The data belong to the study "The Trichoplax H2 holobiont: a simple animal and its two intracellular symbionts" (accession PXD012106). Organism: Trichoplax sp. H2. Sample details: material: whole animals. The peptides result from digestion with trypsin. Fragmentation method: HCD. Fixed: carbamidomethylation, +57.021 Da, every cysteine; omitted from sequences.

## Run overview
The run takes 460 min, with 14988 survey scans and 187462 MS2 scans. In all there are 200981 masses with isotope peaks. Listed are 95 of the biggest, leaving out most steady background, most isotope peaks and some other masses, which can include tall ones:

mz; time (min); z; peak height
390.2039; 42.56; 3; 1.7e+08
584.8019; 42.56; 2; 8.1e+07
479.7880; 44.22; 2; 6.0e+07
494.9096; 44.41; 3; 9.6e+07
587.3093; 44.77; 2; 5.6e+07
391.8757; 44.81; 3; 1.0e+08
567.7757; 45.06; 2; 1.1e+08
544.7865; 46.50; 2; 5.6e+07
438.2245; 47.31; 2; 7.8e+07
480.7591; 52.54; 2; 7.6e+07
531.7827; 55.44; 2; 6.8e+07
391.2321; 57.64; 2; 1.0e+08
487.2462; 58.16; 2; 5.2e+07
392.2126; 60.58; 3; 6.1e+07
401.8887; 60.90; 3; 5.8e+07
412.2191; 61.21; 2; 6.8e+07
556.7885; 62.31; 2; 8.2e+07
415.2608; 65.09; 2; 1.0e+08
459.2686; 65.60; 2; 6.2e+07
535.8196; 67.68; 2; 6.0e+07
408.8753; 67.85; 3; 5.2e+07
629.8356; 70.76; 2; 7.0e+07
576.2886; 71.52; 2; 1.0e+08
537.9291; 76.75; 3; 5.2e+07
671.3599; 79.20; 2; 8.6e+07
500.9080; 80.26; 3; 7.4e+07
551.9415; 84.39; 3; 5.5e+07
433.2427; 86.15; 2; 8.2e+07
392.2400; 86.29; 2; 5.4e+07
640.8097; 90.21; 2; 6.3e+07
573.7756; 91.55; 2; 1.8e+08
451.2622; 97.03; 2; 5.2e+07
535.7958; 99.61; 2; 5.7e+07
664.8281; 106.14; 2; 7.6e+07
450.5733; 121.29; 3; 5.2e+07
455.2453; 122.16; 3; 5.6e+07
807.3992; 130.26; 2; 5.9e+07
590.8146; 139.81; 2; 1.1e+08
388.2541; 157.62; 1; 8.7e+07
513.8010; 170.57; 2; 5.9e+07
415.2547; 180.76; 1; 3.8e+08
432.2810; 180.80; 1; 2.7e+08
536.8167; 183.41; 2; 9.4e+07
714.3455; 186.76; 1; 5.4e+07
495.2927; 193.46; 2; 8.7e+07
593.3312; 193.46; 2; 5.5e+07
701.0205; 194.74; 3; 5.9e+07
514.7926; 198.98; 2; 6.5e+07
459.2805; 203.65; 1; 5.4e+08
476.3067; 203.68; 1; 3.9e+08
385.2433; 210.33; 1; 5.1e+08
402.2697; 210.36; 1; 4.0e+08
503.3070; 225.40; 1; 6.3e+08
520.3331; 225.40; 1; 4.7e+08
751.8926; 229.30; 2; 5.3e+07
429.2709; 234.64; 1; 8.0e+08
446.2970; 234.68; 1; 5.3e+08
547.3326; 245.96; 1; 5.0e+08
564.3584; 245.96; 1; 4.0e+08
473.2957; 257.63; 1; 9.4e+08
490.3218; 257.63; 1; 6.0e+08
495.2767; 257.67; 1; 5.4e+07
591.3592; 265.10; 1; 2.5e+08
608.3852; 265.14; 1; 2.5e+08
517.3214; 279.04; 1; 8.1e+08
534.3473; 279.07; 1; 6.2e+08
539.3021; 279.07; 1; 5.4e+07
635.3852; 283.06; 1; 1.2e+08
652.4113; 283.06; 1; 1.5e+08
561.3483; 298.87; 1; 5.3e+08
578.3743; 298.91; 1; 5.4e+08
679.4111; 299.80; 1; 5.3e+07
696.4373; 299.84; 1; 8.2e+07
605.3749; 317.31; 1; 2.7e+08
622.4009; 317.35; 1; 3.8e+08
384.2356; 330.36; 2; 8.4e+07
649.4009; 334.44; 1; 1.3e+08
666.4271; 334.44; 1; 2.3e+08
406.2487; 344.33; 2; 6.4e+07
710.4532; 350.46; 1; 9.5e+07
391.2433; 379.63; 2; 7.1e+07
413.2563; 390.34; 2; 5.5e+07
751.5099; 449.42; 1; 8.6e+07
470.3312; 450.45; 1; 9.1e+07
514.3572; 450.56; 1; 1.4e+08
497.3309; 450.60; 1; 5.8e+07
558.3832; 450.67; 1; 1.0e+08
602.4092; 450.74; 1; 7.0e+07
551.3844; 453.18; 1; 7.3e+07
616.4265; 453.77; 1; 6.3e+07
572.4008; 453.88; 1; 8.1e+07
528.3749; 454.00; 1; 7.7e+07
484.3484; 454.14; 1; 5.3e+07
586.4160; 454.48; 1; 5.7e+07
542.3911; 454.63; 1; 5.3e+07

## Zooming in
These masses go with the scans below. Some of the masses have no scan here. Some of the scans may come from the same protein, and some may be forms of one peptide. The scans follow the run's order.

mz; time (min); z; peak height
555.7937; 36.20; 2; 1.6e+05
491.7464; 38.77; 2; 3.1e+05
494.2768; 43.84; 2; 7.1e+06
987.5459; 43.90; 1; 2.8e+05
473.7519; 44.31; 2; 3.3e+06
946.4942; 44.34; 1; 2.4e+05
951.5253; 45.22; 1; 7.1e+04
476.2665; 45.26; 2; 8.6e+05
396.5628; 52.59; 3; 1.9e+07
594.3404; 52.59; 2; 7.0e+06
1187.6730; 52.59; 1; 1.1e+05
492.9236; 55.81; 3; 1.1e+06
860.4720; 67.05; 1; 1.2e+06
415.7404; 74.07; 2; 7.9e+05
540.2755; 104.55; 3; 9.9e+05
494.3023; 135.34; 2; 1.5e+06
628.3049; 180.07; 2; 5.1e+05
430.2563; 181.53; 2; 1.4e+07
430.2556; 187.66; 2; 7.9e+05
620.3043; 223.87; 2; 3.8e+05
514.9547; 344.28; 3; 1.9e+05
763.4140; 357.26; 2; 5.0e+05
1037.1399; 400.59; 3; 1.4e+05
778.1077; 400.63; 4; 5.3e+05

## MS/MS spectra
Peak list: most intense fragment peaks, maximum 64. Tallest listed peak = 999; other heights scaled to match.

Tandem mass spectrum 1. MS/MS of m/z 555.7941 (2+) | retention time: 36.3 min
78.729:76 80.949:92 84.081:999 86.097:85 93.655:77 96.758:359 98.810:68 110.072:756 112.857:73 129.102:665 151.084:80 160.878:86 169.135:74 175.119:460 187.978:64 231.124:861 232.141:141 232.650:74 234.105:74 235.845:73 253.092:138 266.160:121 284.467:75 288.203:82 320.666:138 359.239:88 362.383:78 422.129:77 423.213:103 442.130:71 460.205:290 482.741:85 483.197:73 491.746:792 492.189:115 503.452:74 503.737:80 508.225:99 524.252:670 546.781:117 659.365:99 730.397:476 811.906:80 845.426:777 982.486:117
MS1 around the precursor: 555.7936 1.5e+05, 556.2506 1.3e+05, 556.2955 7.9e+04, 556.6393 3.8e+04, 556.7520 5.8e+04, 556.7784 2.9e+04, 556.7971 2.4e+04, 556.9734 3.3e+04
Peptide: KHDAHYAIR 0.99
Source protein: Large ribosomal subunit protein uL29 (TRIADDRAFT_35487, B3RP19, Trichoplax adhaerens)
Ion assignments:
84.081: immonium K-17
86.097: immonium L/I
110.072: immonium H
175.119: y1
253.092: internal HD
266.160: b2
288.203: y2
359.239: y3
423.213: y7^2
482.741: y8-18^2
491.746: y8^2
546.781: precursor-18^2
659.365: y5
730.397: y6
845.426: y7
982.486: y8

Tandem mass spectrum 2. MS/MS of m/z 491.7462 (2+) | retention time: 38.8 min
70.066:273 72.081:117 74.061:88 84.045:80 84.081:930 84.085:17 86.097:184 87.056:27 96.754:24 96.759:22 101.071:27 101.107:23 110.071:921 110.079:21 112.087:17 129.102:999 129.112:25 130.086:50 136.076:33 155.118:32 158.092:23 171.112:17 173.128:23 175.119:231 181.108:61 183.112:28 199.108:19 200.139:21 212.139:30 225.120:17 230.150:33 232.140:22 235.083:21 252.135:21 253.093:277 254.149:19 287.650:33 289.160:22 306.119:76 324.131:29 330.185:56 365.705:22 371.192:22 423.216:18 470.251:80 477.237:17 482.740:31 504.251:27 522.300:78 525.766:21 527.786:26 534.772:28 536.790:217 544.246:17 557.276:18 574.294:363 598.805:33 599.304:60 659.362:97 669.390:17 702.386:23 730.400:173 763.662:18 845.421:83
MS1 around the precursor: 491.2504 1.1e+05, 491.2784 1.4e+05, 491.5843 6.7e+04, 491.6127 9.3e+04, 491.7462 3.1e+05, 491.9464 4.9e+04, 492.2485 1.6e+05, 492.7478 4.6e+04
Against scan 1, this peptide measures about 128.10 Da lighter. Recurring here: scan 1's y1, y5, y6, y7 and y7^2.
Peptide: HDAHYAIR 0.99
Source protein: Large ribosomal subunit protein uL29 (TRIADDRAFT_35487, B3RP19, Trichoplax adhaerens)
Ion assignments:
86.097: immonium L/I
110.071: immonium H
112.087: immonium R-17
129.112: immonium R
136.076: immonium Y
158.092: y1-17
175.119: y1
235.083: b2-18
253.093: b2
306.119: b3-18
324.131: b3
330.185: y5^2
365.705: y6^2
423.216: y7^2
482.740: precursor-18^2
522.300: y4
659.362: y5
730.400: y6
845.421: y7

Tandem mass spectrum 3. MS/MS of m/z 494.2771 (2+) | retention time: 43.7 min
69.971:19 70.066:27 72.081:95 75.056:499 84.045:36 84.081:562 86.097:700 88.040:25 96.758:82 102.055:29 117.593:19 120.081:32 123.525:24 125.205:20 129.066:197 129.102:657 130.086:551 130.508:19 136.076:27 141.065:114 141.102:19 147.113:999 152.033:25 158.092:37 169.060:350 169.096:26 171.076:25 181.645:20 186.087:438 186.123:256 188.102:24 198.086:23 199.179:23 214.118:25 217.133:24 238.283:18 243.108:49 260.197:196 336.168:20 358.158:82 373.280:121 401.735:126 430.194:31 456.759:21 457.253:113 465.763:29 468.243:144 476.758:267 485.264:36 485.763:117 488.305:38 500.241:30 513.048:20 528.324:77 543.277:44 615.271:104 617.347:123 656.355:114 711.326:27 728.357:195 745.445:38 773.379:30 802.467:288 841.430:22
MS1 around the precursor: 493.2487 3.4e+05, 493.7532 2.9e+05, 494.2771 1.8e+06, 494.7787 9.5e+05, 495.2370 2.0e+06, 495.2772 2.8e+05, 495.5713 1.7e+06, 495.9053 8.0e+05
Peptide: GQGKEDLIK 0.99
Source protein: Large ribosomal subunit protein uL29 (TRIADDRAFT_35487, B3RP19, Trichoplax adhaerens)
Ion assignments:
84.045: immonium E-18
84.081: immonium K-17
86.097: immonium L/I
88.040: immonium D
102.055: immonium E
129.102: y1-18
130.086: y1-17
147.113: y1
158.092: a2
169.060: b2-17
186.087: b2
186.123: internal GK
243.108: b3
260.197: y2
358.158: internal EDL
373.280: y3
401.735: y7^2
430.194: internal GKED
456.759: y8-18^2
457.253: y8-17^2
465.763: y8^2
485.264: precursor-18^2
485.763: precursor-17^2
488.305: y4
500.241: b5
615.271: b6
617.347: y5
711.326: b7-17
728.357: b7
745.445: y6
802.467: y7
841.430: b8

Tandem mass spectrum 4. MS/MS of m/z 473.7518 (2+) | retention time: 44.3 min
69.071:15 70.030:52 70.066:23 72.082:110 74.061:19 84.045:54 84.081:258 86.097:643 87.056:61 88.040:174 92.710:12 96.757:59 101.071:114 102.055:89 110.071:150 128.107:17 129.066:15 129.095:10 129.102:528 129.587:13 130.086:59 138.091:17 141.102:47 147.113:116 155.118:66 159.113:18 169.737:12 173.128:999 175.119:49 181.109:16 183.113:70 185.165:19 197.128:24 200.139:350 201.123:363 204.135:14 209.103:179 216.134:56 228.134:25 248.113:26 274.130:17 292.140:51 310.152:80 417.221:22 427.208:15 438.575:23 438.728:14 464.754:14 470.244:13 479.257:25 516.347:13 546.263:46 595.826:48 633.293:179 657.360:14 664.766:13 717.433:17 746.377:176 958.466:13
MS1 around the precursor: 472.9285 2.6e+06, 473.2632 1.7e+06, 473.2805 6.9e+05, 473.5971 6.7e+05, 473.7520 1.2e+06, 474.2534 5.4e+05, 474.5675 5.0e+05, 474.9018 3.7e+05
Peptide: TVISENQR 0.98
Source protein: Large ribosomal subunit protein uL29 (TRIADDRAFT_35487, B3RP19, Trichoplax adhaerens)
Ion assignments:
72.082: immonium V
74.061: a1
84.045: immonium E-18
86.097: immonium L/I
87.056: immonium N
101.071: immonium Q
102.055: immonium E
173.128: a2
175.119: y1
183.113: b2-18
201.123: b2
417.221: y3
546.263: y4
633.293: y5
746.377: y6

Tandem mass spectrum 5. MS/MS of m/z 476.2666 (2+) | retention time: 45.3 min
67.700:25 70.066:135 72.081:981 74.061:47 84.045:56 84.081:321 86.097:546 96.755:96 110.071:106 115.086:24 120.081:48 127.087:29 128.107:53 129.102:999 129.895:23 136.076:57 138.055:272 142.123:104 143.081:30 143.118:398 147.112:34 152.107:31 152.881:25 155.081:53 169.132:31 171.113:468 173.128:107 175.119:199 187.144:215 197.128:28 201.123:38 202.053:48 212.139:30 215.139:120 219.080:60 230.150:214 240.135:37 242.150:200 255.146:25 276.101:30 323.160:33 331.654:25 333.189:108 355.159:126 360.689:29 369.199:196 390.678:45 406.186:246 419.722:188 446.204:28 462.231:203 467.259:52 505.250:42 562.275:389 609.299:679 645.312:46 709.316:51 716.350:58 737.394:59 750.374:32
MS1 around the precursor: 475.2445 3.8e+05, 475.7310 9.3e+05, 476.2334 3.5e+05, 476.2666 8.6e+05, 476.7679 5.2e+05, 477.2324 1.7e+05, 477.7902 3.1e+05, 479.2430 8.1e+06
Peptide: LTKFEASR 0.99
Source protein: Large ribosomal subunit protein uL29 (TRIADDRAFT_35487, B3RP19, Trichoplax adhaerens)
Ion assignments:
74.061: immonium T
84.045: immonium E-18
84.081: immonium K-17
86.097: immonium L/I
120.081: immonium F
175.119: y1
187.144: a2
197.128: b2-18
215.139: b2
333.189: y3
360.689: y6-17^2
369.199: y6^2
419.722: y7^2
462.231: y4
467.259: precursor-18^2
609.299: y5
737.394: y6
Likely also present: VAAM[+15.9949]GVACR (2+, m/z 475.73): b2 171.113, b3 242.150, y3 406.186, b5 446.204, y5 562.275, y6 709.316

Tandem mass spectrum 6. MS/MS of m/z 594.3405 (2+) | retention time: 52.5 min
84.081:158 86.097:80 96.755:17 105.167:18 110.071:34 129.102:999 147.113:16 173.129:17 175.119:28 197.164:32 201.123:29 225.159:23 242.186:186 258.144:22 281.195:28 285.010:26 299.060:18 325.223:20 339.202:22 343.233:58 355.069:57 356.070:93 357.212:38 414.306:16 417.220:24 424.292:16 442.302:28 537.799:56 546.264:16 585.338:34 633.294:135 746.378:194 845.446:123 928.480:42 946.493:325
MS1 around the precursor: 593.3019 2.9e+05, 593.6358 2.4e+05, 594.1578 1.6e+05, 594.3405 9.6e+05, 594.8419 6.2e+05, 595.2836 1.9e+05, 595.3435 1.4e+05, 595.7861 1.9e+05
Against scan 4, the neutral mass is about 241.18 Da heavier. The peaks in common include that scan's y1, y3, y4, y5 and y6. Shifted by that mass: that scan's b2 to 442.302 (b4 here).
Peptide: IKTVISENQR 0.99
Source protein: Large ribosomal subunit protein uL29 (TRIADDRAFT_35487, B3RP19, Trichoplax adhaerens)
Ion assignments:
84.081: immonium K-17
86.097: immonium L/I
173.129: internal TV-28
175.119: y1
201.123: internal TV
225.159: b2-17
242.186: b2
325.223: b3-18
343.233: b3
414.306: a4
417.220: y3
424.292: b4-18
442.302: b4
537.799: y9^2
546.264: y4
585.338: precursor-18^2
633.294: y5
746.378: y6
845.446: y7
928.480: y8-18
946.493: y8

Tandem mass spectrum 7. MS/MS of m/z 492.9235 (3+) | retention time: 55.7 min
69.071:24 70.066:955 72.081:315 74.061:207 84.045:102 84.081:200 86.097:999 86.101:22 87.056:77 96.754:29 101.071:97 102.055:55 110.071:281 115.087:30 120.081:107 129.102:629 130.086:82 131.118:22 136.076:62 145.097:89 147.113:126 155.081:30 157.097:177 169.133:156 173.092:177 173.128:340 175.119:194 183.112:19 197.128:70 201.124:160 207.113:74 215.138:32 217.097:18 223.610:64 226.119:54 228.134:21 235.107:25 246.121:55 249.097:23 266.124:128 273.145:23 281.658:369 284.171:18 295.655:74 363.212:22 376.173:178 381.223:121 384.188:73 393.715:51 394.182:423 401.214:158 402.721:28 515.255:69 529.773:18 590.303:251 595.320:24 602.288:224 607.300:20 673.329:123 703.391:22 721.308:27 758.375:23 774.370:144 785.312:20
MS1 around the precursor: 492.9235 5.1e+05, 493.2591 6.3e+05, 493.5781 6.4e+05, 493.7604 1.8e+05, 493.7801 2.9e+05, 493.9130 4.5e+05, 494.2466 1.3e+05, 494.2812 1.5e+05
Peptide: not identified

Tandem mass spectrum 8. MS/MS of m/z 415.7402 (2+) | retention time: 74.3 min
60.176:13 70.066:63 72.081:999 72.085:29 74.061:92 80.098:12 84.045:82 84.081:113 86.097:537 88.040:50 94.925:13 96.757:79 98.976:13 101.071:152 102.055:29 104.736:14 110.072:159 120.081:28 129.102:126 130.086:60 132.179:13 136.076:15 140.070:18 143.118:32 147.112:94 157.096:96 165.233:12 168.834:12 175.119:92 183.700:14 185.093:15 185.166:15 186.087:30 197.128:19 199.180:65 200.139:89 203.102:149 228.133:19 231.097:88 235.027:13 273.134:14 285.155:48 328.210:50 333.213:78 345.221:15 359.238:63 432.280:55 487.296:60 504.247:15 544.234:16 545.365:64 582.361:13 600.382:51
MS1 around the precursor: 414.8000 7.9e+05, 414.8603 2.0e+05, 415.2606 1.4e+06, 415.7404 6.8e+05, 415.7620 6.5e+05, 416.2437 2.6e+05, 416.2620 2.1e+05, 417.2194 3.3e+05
Peptide: TELQALR 0.90
Source protein: Large ribosomal subunit protein uL29 (TRIADDRAFT_35487, B3RP19, Trichoplax adhaerens)
Ion assignments:
74.061: a1
84.045: immonium E-18
86.097: immonium L/I
101.071: immonium Q
102.055: immonium E
175.119: y1
203.102: a2
231.097: b2
359.238: y3
487.296: y4
600.382: y5

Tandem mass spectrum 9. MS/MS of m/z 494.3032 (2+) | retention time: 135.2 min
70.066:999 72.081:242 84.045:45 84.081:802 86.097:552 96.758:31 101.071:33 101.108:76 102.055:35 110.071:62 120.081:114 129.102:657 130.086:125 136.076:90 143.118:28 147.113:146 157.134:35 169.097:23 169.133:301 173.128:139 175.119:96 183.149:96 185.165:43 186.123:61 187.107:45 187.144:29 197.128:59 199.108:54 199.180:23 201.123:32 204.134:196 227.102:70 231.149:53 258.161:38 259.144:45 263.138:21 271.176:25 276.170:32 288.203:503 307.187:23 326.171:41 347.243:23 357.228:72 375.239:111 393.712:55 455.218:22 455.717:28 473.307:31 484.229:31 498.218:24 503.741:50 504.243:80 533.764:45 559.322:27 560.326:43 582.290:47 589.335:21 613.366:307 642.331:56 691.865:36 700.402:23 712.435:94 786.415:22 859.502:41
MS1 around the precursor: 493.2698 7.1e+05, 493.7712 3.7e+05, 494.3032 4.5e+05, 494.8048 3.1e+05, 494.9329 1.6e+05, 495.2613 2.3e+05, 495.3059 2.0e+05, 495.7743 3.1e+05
Peptide: KFVPLDLR 0.99
Source protein: Large ribosomal subunit protein uL29 (TRIADDRAFT_35487, B3RP19, Trichoplax adhaerens)
Ion assignments:
70.066: immonium P
72.081: immonium V
84.081: immonium K-17
86.097: immonium L/I
101.108: a1
120.081: immonium F
169.133: internal VP-28
175.119: y1
197.128: internal VP
258.161: b2-18
259.144: b2-17
271.176: y2-17
276.170: b2
288.203: y2
307.187: y5^2
326.171: internal PLD
347.243: a3
357.228: b3-18
375.239: b3
613.366: y5
700.402: b6
712.435: y6
859.502: y7

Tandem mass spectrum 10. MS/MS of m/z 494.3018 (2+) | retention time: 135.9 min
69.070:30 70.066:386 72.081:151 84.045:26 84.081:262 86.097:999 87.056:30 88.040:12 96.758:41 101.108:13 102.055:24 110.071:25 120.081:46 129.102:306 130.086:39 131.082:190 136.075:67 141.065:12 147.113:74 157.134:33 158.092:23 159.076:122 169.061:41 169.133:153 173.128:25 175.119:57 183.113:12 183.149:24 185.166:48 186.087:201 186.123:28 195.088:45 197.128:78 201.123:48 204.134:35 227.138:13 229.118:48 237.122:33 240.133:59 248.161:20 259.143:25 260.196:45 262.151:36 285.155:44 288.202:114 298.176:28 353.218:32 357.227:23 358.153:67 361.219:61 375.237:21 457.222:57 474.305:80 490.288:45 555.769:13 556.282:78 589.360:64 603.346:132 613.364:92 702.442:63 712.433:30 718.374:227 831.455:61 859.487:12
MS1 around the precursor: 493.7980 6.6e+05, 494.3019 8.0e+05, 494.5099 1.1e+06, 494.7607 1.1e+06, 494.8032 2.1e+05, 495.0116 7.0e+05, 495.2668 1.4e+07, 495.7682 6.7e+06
The same precursor as scan 9. Shared peaks include that scan's b3, y1, y2, y5 and y6.
Peptide: KFVPLDLR 0.85 / ANVLVTELK with an M+1 precursor 0.05
Different peptides fit this precursor.
Source protein: Large ribosomal subunit protein uL29 (TRIADDRAFT_35487, B3RP19, Trichoplax adhaerens)
Ion assignments under the best match:
70.066: immonium P
72.081: immonium V
84.081: immonium K-17
86.097: immonium L/I
88.040: immonium D
101.108: a1
120.081: immonium F
158.092: y1-17
175.119: y1
259.143: b2-17
288.202: y2
357.227: b3-18
375.237: b3
613.364: y5
712.433: y6
Likely also present: SAIDEIVSR (2+, m/z 495.27): b2 159.076, y2 262.151, y3 361.219, y4 474.305, y5 603.346, y6 718.374, y7 831.455

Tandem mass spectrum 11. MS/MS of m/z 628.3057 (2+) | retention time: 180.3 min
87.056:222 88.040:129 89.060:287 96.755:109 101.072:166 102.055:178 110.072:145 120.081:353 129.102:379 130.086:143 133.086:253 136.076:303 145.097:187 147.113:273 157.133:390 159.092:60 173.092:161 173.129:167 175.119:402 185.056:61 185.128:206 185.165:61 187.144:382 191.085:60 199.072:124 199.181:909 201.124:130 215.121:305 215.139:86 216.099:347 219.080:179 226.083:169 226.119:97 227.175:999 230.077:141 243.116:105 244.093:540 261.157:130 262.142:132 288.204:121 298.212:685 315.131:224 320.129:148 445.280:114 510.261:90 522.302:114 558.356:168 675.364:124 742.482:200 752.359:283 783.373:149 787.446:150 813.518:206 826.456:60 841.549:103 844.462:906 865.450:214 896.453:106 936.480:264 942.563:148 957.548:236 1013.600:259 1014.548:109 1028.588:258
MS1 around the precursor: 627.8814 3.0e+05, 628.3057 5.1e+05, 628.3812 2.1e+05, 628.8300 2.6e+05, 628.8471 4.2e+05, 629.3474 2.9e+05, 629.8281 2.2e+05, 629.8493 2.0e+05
Peptide: TAM[+15.9949]ALDDSLFR 0.90
Source protein: RRM domain-containing protein (TRIADDRAFT_30657, B3S7G2, Trichoplax adhaerens)
Ion assignments:
88.040: immonium D
120.081: immonium F
145.097: a2
173.092: b2
175.119: y1
320.129: b3
522.302: y4
752.359: y6
865.450: y7
936.480: y8
Likely also present: NEAEAAILALNK (2+, m/z 628.85): y1 147.113, b2 244.093, y2 261.157, b3 315.131, y4 445.280, y7 742.482, y8 813.518, y9 942.563, y10 1013.600

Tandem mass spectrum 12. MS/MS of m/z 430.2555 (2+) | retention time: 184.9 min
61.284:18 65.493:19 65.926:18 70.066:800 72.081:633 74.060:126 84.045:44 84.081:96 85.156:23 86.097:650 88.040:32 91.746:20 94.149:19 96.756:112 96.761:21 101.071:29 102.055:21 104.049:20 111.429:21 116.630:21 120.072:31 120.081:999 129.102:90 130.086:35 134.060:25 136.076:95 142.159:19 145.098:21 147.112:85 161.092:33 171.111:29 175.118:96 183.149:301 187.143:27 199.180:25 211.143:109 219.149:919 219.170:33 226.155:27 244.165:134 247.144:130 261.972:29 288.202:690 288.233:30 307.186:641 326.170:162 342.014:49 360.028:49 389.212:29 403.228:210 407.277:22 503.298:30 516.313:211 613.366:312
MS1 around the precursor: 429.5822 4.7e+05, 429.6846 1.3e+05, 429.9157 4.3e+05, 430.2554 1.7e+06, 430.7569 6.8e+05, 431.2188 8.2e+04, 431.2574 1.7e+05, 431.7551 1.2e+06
Against scan 10, this peptide measures about 128.09 Da lighter. The peaks in common include scan 10's y1, y2 and y5. Moved by the same mass: scan 10's b3 to 247.144 (b2 here).
Peptide: FVPLDLR 0.95
Source protein: Large ribosomal subunit protein uL29 (TRIADDRAFT_35487, B3RP19, Trichoplax adhaerens)
Ion assignments:
70.066: immonium P
72.081: immonium V
86.097: immonium L/I
88.040: immonium D
120.081: immonium F
175.118: y1
183.149: internal PL-28
211.143: internal PL
219.149: a2
247.144: b2
288.202: y2
307.186: y5^2
326.170: internal PLD
403.228: y3
516.313: y4
613.366: y5

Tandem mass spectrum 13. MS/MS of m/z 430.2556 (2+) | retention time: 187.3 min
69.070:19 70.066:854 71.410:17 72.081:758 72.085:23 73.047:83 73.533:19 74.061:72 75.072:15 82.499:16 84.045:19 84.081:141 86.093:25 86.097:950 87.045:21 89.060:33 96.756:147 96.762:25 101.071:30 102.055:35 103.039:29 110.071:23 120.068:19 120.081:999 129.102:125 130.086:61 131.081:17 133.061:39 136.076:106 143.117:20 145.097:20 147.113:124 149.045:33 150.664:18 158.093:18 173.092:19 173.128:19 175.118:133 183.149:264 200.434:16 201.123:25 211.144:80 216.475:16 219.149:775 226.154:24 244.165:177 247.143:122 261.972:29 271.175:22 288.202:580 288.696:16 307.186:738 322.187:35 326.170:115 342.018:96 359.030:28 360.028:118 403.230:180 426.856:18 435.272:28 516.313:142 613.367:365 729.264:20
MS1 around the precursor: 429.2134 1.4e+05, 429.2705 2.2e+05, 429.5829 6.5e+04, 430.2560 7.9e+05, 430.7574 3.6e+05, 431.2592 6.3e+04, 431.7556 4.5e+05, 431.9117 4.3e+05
Same precursor as scan 12, but 2 min later. Recurring here: scan 12's b2, y1, y2, y3, y4, y5 and y5^2.
Peptide: FVPLDLR 0.98
Source protein: Large ribosomal subunit protein uL29 (TRIADDRAFT_35487, B3RP19, Trichoplax adhaerens)
Ion assignments:
70.066: immonium P
72.081: immonium V
86.097: immonium L/I
120.081: immonium F
158.093: y1-17
175.118: y1
183.149: internal PL-28
211.144: internal PL
219.149: a2
247.143: b2
271.175: y2-17
288.202: y2
307.186: y5^2
326.170: internal PLD
403.230: y3
516.313: y4
613.367: y5

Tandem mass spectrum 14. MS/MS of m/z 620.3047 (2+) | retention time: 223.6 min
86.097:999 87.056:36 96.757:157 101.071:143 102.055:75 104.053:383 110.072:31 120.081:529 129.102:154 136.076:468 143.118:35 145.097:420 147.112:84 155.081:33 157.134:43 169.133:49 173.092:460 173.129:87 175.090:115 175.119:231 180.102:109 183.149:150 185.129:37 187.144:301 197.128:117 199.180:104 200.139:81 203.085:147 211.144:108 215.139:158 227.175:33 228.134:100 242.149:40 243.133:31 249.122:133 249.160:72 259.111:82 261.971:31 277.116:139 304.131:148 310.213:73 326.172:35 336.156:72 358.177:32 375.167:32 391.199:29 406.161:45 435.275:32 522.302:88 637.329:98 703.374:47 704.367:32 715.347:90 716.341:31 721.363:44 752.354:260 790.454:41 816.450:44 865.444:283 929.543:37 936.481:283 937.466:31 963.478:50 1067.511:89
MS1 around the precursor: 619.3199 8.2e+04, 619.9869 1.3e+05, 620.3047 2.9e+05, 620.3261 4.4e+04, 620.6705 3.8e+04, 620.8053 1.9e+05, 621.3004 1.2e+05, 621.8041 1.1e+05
Compared with scan 11, the neutral mass is about 16.00 Da lighter. Shared peaks include that scan's b2, y1, y4, y6, y7 and y8. Moved by the same mass: that scan's b3 to 304.131.
Peptide: TAMALDDSLFR 0.99
Source protein: RRM domain-containing protein (TRIADDRAFT_30657, B3S7G2, Trichoplax adhaerens)
Ion assignments:
86.097: immonium L/I
104.053: immonium M
120.081: immonium F
145.097: a2
155.081: b2-18
157.134: internal AL-28
173.092: b2
175.090: internal AM-28
175.119: y1
185.129: internal AL
203.085: internal AM
304.131: b3
375.167: b4
435.275: y3
522.302: y4
637.329: y5
752.354: y6
865.444: y7
936.481: y8
1067.511: y9

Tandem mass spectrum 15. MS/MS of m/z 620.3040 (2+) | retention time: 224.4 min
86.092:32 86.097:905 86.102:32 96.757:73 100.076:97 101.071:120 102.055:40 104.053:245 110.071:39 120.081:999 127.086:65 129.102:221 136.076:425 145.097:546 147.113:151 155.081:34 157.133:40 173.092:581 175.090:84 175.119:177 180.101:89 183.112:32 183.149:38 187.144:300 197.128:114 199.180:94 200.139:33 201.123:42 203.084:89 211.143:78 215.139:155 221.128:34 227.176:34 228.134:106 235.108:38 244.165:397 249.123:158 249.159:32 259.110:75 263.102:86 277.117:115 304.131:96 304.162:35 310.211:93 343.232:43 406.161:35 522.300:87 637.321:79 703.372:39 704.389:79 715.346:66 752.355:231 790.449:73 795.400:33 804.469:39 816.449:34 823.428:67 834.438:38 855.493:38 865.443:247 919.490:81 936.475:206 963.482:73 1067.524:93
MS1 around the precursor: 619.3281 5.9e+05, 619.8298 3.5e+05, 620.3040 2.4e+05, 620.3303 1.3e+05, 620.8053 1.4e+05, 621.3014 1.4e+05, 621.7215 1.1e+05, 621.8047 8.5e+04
The same precursor as scan 14. The peaks in common include that scan's b3, y1, y4, y5, y6, y7, y8 and y9.
Peptide: TAMALDDSLFR 0.99
Source protein: RRM domain-containing protein (TRIADDRAFT_30657, B3S7G2, Trichoplax adhaerens)
Ion assignments:
86.097: immonium L/I
104.053: immonium M
120.081: immonium F
145.097: a2
155.081: b2-18
173.092: b2
175.090: internal AM-28
175.119: y1
183.112: internal SL-18
201.123: internal SL
203.084: internal AM
304.131: b3
522.300: y4
637.321: y5
752.355: y6
865.443: y7
936.475: y8
1067.524: y9

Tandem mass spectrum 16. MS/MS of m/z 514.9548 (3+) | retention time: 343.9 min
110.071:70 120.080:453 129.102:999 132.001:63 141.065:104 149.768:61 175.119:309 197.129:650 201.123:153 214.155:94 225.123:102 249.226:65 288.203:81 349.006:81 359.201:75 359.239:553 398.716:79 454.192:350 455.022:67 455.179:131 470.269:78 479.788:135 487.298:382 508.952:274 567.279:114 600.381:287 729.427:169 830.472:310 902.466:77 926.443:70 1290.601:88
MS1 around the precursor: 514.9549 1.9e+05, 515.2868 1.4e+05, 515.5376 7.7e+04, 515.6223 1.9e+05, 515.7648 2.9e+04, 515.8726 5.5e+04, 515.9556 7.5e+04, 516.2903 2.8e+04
Relative to scan 8, the neutral mass is about 712.38 Da heavier. Recurring here: that scan's y1, y3, y4 and y5.
Peptide: QLDDLKTELQALR 0.99
Source protein: Large ribosomal subunit protein uL29 (TRIADDRAFT_35487, B3RP19, Trichoplax adhaerens)
Ion assignments:
175.119: y1
214.155: a2
225.123: b2-17
288.203: y2
359.239: y3
398.716: b7-18^2
454.192: b4-18
455.179: b4-17
470.269: y4-17
479.788: y8^2
487.298: y4
508.952: precursor-18^3
567.279: b5-18
600.381: y5
729.427: y6
830.472: y7
926.443: b8-17

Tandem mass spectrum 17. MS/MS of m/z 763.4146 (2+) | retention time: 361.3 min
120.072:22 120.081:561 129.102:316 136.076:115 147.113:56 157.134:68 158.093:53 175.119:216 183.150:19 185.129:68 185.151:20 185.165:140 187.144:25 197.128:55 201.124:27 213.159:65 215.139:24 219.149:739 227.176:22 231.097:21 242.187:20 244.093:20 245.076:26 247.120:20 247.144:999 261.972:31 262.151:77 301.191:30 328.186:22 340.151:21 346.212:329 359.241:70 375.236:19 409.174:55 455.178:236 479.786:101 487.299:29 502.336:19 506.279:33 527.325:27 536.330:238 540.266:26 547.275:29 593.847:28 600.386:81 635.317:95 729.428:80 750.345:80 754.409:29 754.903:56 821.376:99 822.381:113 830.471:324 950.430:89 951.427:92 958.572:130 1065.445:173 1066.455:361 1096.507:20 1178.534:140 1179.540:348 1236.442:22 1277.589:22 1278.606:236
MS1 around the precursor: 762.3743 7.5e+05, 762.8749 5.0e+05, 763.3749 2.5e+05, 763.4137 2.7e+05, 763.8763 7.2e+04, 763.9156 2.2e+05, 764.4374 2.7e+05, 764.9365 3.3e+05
Compared with scan 16, this peptide measures about 17.03 Da lighter. The peaks in common include that scan's y1, y3, y4, y5, y6, y7 and y8^2.
Peptide: [-17.0265]-QLDDLKTELQALR 0.99
Source protein: Large ribosomal subunit protein uL29 (TRIADDRAFT_35487, B3RP19, Trichoplax adhaerens)
Ion assignments:
158.093: y1-17
175.119: y1
197.128: a2
340.151: b3
359.241: y3
455.178: b4
479.786: y8^2
487.299: y4
527.325: y9-18^2
536.330: y9^2
593.847: y10^2
600.386: y5
729.428: y6
754.409: precursor-18^2
754.903: precursor-17^2
830.471: y7
958.572: y8

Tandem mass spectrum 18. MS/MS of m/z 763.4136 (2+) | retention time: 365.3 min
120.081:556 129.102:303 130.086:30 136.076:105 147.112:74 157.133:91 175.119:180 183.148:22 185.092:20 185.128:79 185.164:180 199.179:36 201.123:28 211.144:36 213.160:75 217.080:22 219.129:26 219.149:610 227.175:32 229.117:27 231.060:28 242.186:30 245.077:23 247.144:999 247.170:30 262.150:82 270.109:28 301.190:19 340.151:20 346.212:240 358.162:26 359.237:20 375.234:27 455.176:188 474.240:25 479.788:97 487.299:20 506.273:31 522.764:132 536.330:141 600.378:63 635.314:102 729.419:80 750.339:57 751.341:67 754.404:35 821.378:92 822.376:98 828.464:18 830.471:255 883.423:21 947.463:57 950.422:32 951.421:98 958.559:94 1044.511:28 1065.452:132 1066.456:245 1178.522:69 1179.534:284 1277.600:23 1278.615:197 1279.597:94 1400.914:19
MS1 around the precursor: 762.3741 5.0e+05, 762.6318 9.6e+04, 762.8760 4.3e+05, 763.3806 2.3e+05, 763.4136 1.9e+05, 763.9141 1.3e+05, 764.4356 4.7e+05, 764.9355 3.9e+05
Same precursor as scan 17, but 4 min later. Shared peaks include that scan's y3, y4, y5, y6, y7, y8, y8^2 and y9^2.
Peptide: [-17.0265]-QLDDLKTELQALR 0.99
Source protein: Large ribosomal subunit protein uL29 (TRIADDRAFT_35487, B3RP19, Trichoplax adhaerens)
Ion assignments:
175.119: y1
340.151: b3
359.237: y3
455.176: b4
479.788: y8^2
487.299: y4
536.330: y9^2
600.378: y5
729.419: y6
754.404: precursor-18^2
830.471: y7
958.559: y8

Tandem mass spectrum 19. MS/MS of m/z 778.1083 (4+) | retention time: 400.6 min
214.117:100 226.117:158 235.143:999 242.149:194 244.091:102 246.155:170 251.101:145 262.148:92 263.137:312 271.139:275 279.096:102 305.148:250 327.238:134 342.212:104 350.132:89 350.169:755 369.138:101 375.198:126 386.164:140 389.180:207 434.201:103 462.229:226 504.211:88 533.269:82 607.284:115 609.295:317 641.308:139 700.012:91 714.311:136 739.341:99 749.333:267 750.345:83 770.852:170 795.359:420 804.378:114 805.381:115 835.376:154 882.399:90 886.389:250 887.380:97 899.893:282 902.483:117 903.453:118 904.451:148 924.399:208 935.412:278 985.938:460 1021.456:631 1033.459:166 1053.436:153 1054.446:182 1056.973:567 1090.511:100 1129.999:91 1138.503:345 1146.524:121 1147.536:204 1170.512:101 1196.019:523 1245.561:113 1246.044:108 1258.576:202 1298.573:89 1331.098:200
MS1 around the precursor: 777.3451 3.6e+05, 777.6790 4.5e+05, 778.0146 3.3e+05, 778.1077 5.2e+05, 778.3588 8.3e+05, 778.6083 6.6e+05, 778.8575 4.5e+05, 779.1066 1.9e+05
Peptide: SVYVGNVDYAATAEELEQHFHGCGSVNR 0.99
Source protein: RRM domain-containing protein (TRIADDRAFT_30657, B3S7G2, Trichoplax adhaerens)
Ion assignments:
214.117: internal NV
235.143: internal VY-28
251.101: internal DY-28
263.137: internal VY
271.139: internal VGN
279.096: internal DY
350.132: internal DYA
350.169: b3
386.164: internal GNVD
434.201: internal YVGN
714.311: y12^2
749.333: y7
770.852: y13^2
835.376: y14^2
886.389: y8
899.893: y15^2
935.412: y16^2
985.938: y17^2
1021.456: y18^2
1033.459: y9
1056.973: y19^2
1129.999: y20-17^2
1138.503: y20^2
1170.512: y10
1196.019: y21^2
1245.561: y22^2
1298.573: y11

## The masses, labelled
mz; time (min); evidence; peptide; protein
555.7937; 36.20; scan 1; KHDAHYAIR; Large ribosomal subunit protein uL29 (B3RP19)
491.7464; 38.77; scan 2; HDAHYAIR; Large ribosomal subunit protein uL29 (B3RP19)
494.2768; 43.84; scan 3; GQGKEDLIK; Large ribosomal subunit protein uL29 (B3RP19)
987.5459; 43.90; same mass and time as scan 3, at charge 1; GQGKEDLIK; Large ribosomal subunit protein uL29 (B3RP19)
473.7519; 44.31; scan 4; TVISENQR; Large ribosomal subunit protein uL29 (B3RP19)
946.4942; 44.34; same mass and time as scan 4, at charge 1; TVISENQR; Large ribosomal subunit protein uL29 (B3RP19)
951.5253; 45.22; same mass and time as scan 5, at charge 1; LTKFEASR; Large ribosomal subunit protein uL29 (B3RP19)
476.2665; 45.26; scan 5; LTKFEASR; Large ribosomal subunit protein uL29 (B3RP19)
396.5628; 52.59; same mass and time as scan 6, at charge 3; IKTVISENQR; Large ribosomal subunit protein uL29 (B3RP19)
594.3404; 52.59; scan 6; IKTVISENQR; Large ribosomal subunit protein uL29 (B3RP19)
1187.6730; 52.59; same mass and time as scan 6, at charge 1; IKTVISENQR; Large ribosomal subunit protein uL29 (B3RP19)
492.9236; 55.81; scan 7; no label; -
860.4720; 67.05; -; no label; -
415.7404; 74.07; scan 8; TELQALR; Large ribosomal subunit protein uL29 (B3RP19)
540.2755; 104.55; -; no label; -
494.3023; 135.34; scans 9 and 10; KFVPLDLR; Large ribosomal subunit protein uL29 (B3RP19)
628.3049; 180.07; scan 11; TAM[+15.9949]ALDDSLFR; RRM domain-containing protein (B3S7G2)
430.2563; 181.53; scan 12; FVPLDLR; Large ribosomal subunit protein uL29 (B3RP19)
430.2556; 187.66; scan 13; FVPLDLR; Large ribosomal subunit protein uL29 (B3RP19)
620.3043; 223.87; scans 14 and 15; TAMALDDSLFR; RRM domain-containing protein (B3S7G2)
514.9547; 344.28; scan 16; QLDDLKTELQALR; Large ribosomal subunit protein uL29 (B3RP19)
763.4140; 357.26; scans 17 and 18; [-17.0265]-QLDDLKTELQALR; Large ribosomal subunit protein uL29 (B3RP19)
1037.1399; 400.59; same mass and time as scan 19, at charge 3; SVYVGNVDYAATAEELEQHFHGCGSVNR; RRM domain-containing protein (B3S7G2)
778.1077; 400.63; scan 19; SVYVGNVDYAATAEELEQHFHGCGSVNR; RRM domain-containing protein (B3S7G2)

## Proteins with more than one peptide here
- Scans 1, 2, 3, 4, 5, 6, 8, 9, 10, 12, 13, 16, 17 and 18: 10 peptides of Large ribosomal subunit protein uL29 (TRIADDRAFT_35487, B3RP19, Trichoplax adhaerens). These scans cover residues 12-33, 58-67, 78-85, 96-103 and 110-118 of its 124 residues.
- Scans 11, 14, 15 and 19: 2 peptides of RRM domain-containing protein (TRIADDRAFT_30657, B3S7G2, Trichoplax adhaerens). These scans cover residues 12-39 and 67-77 of its 139 residues.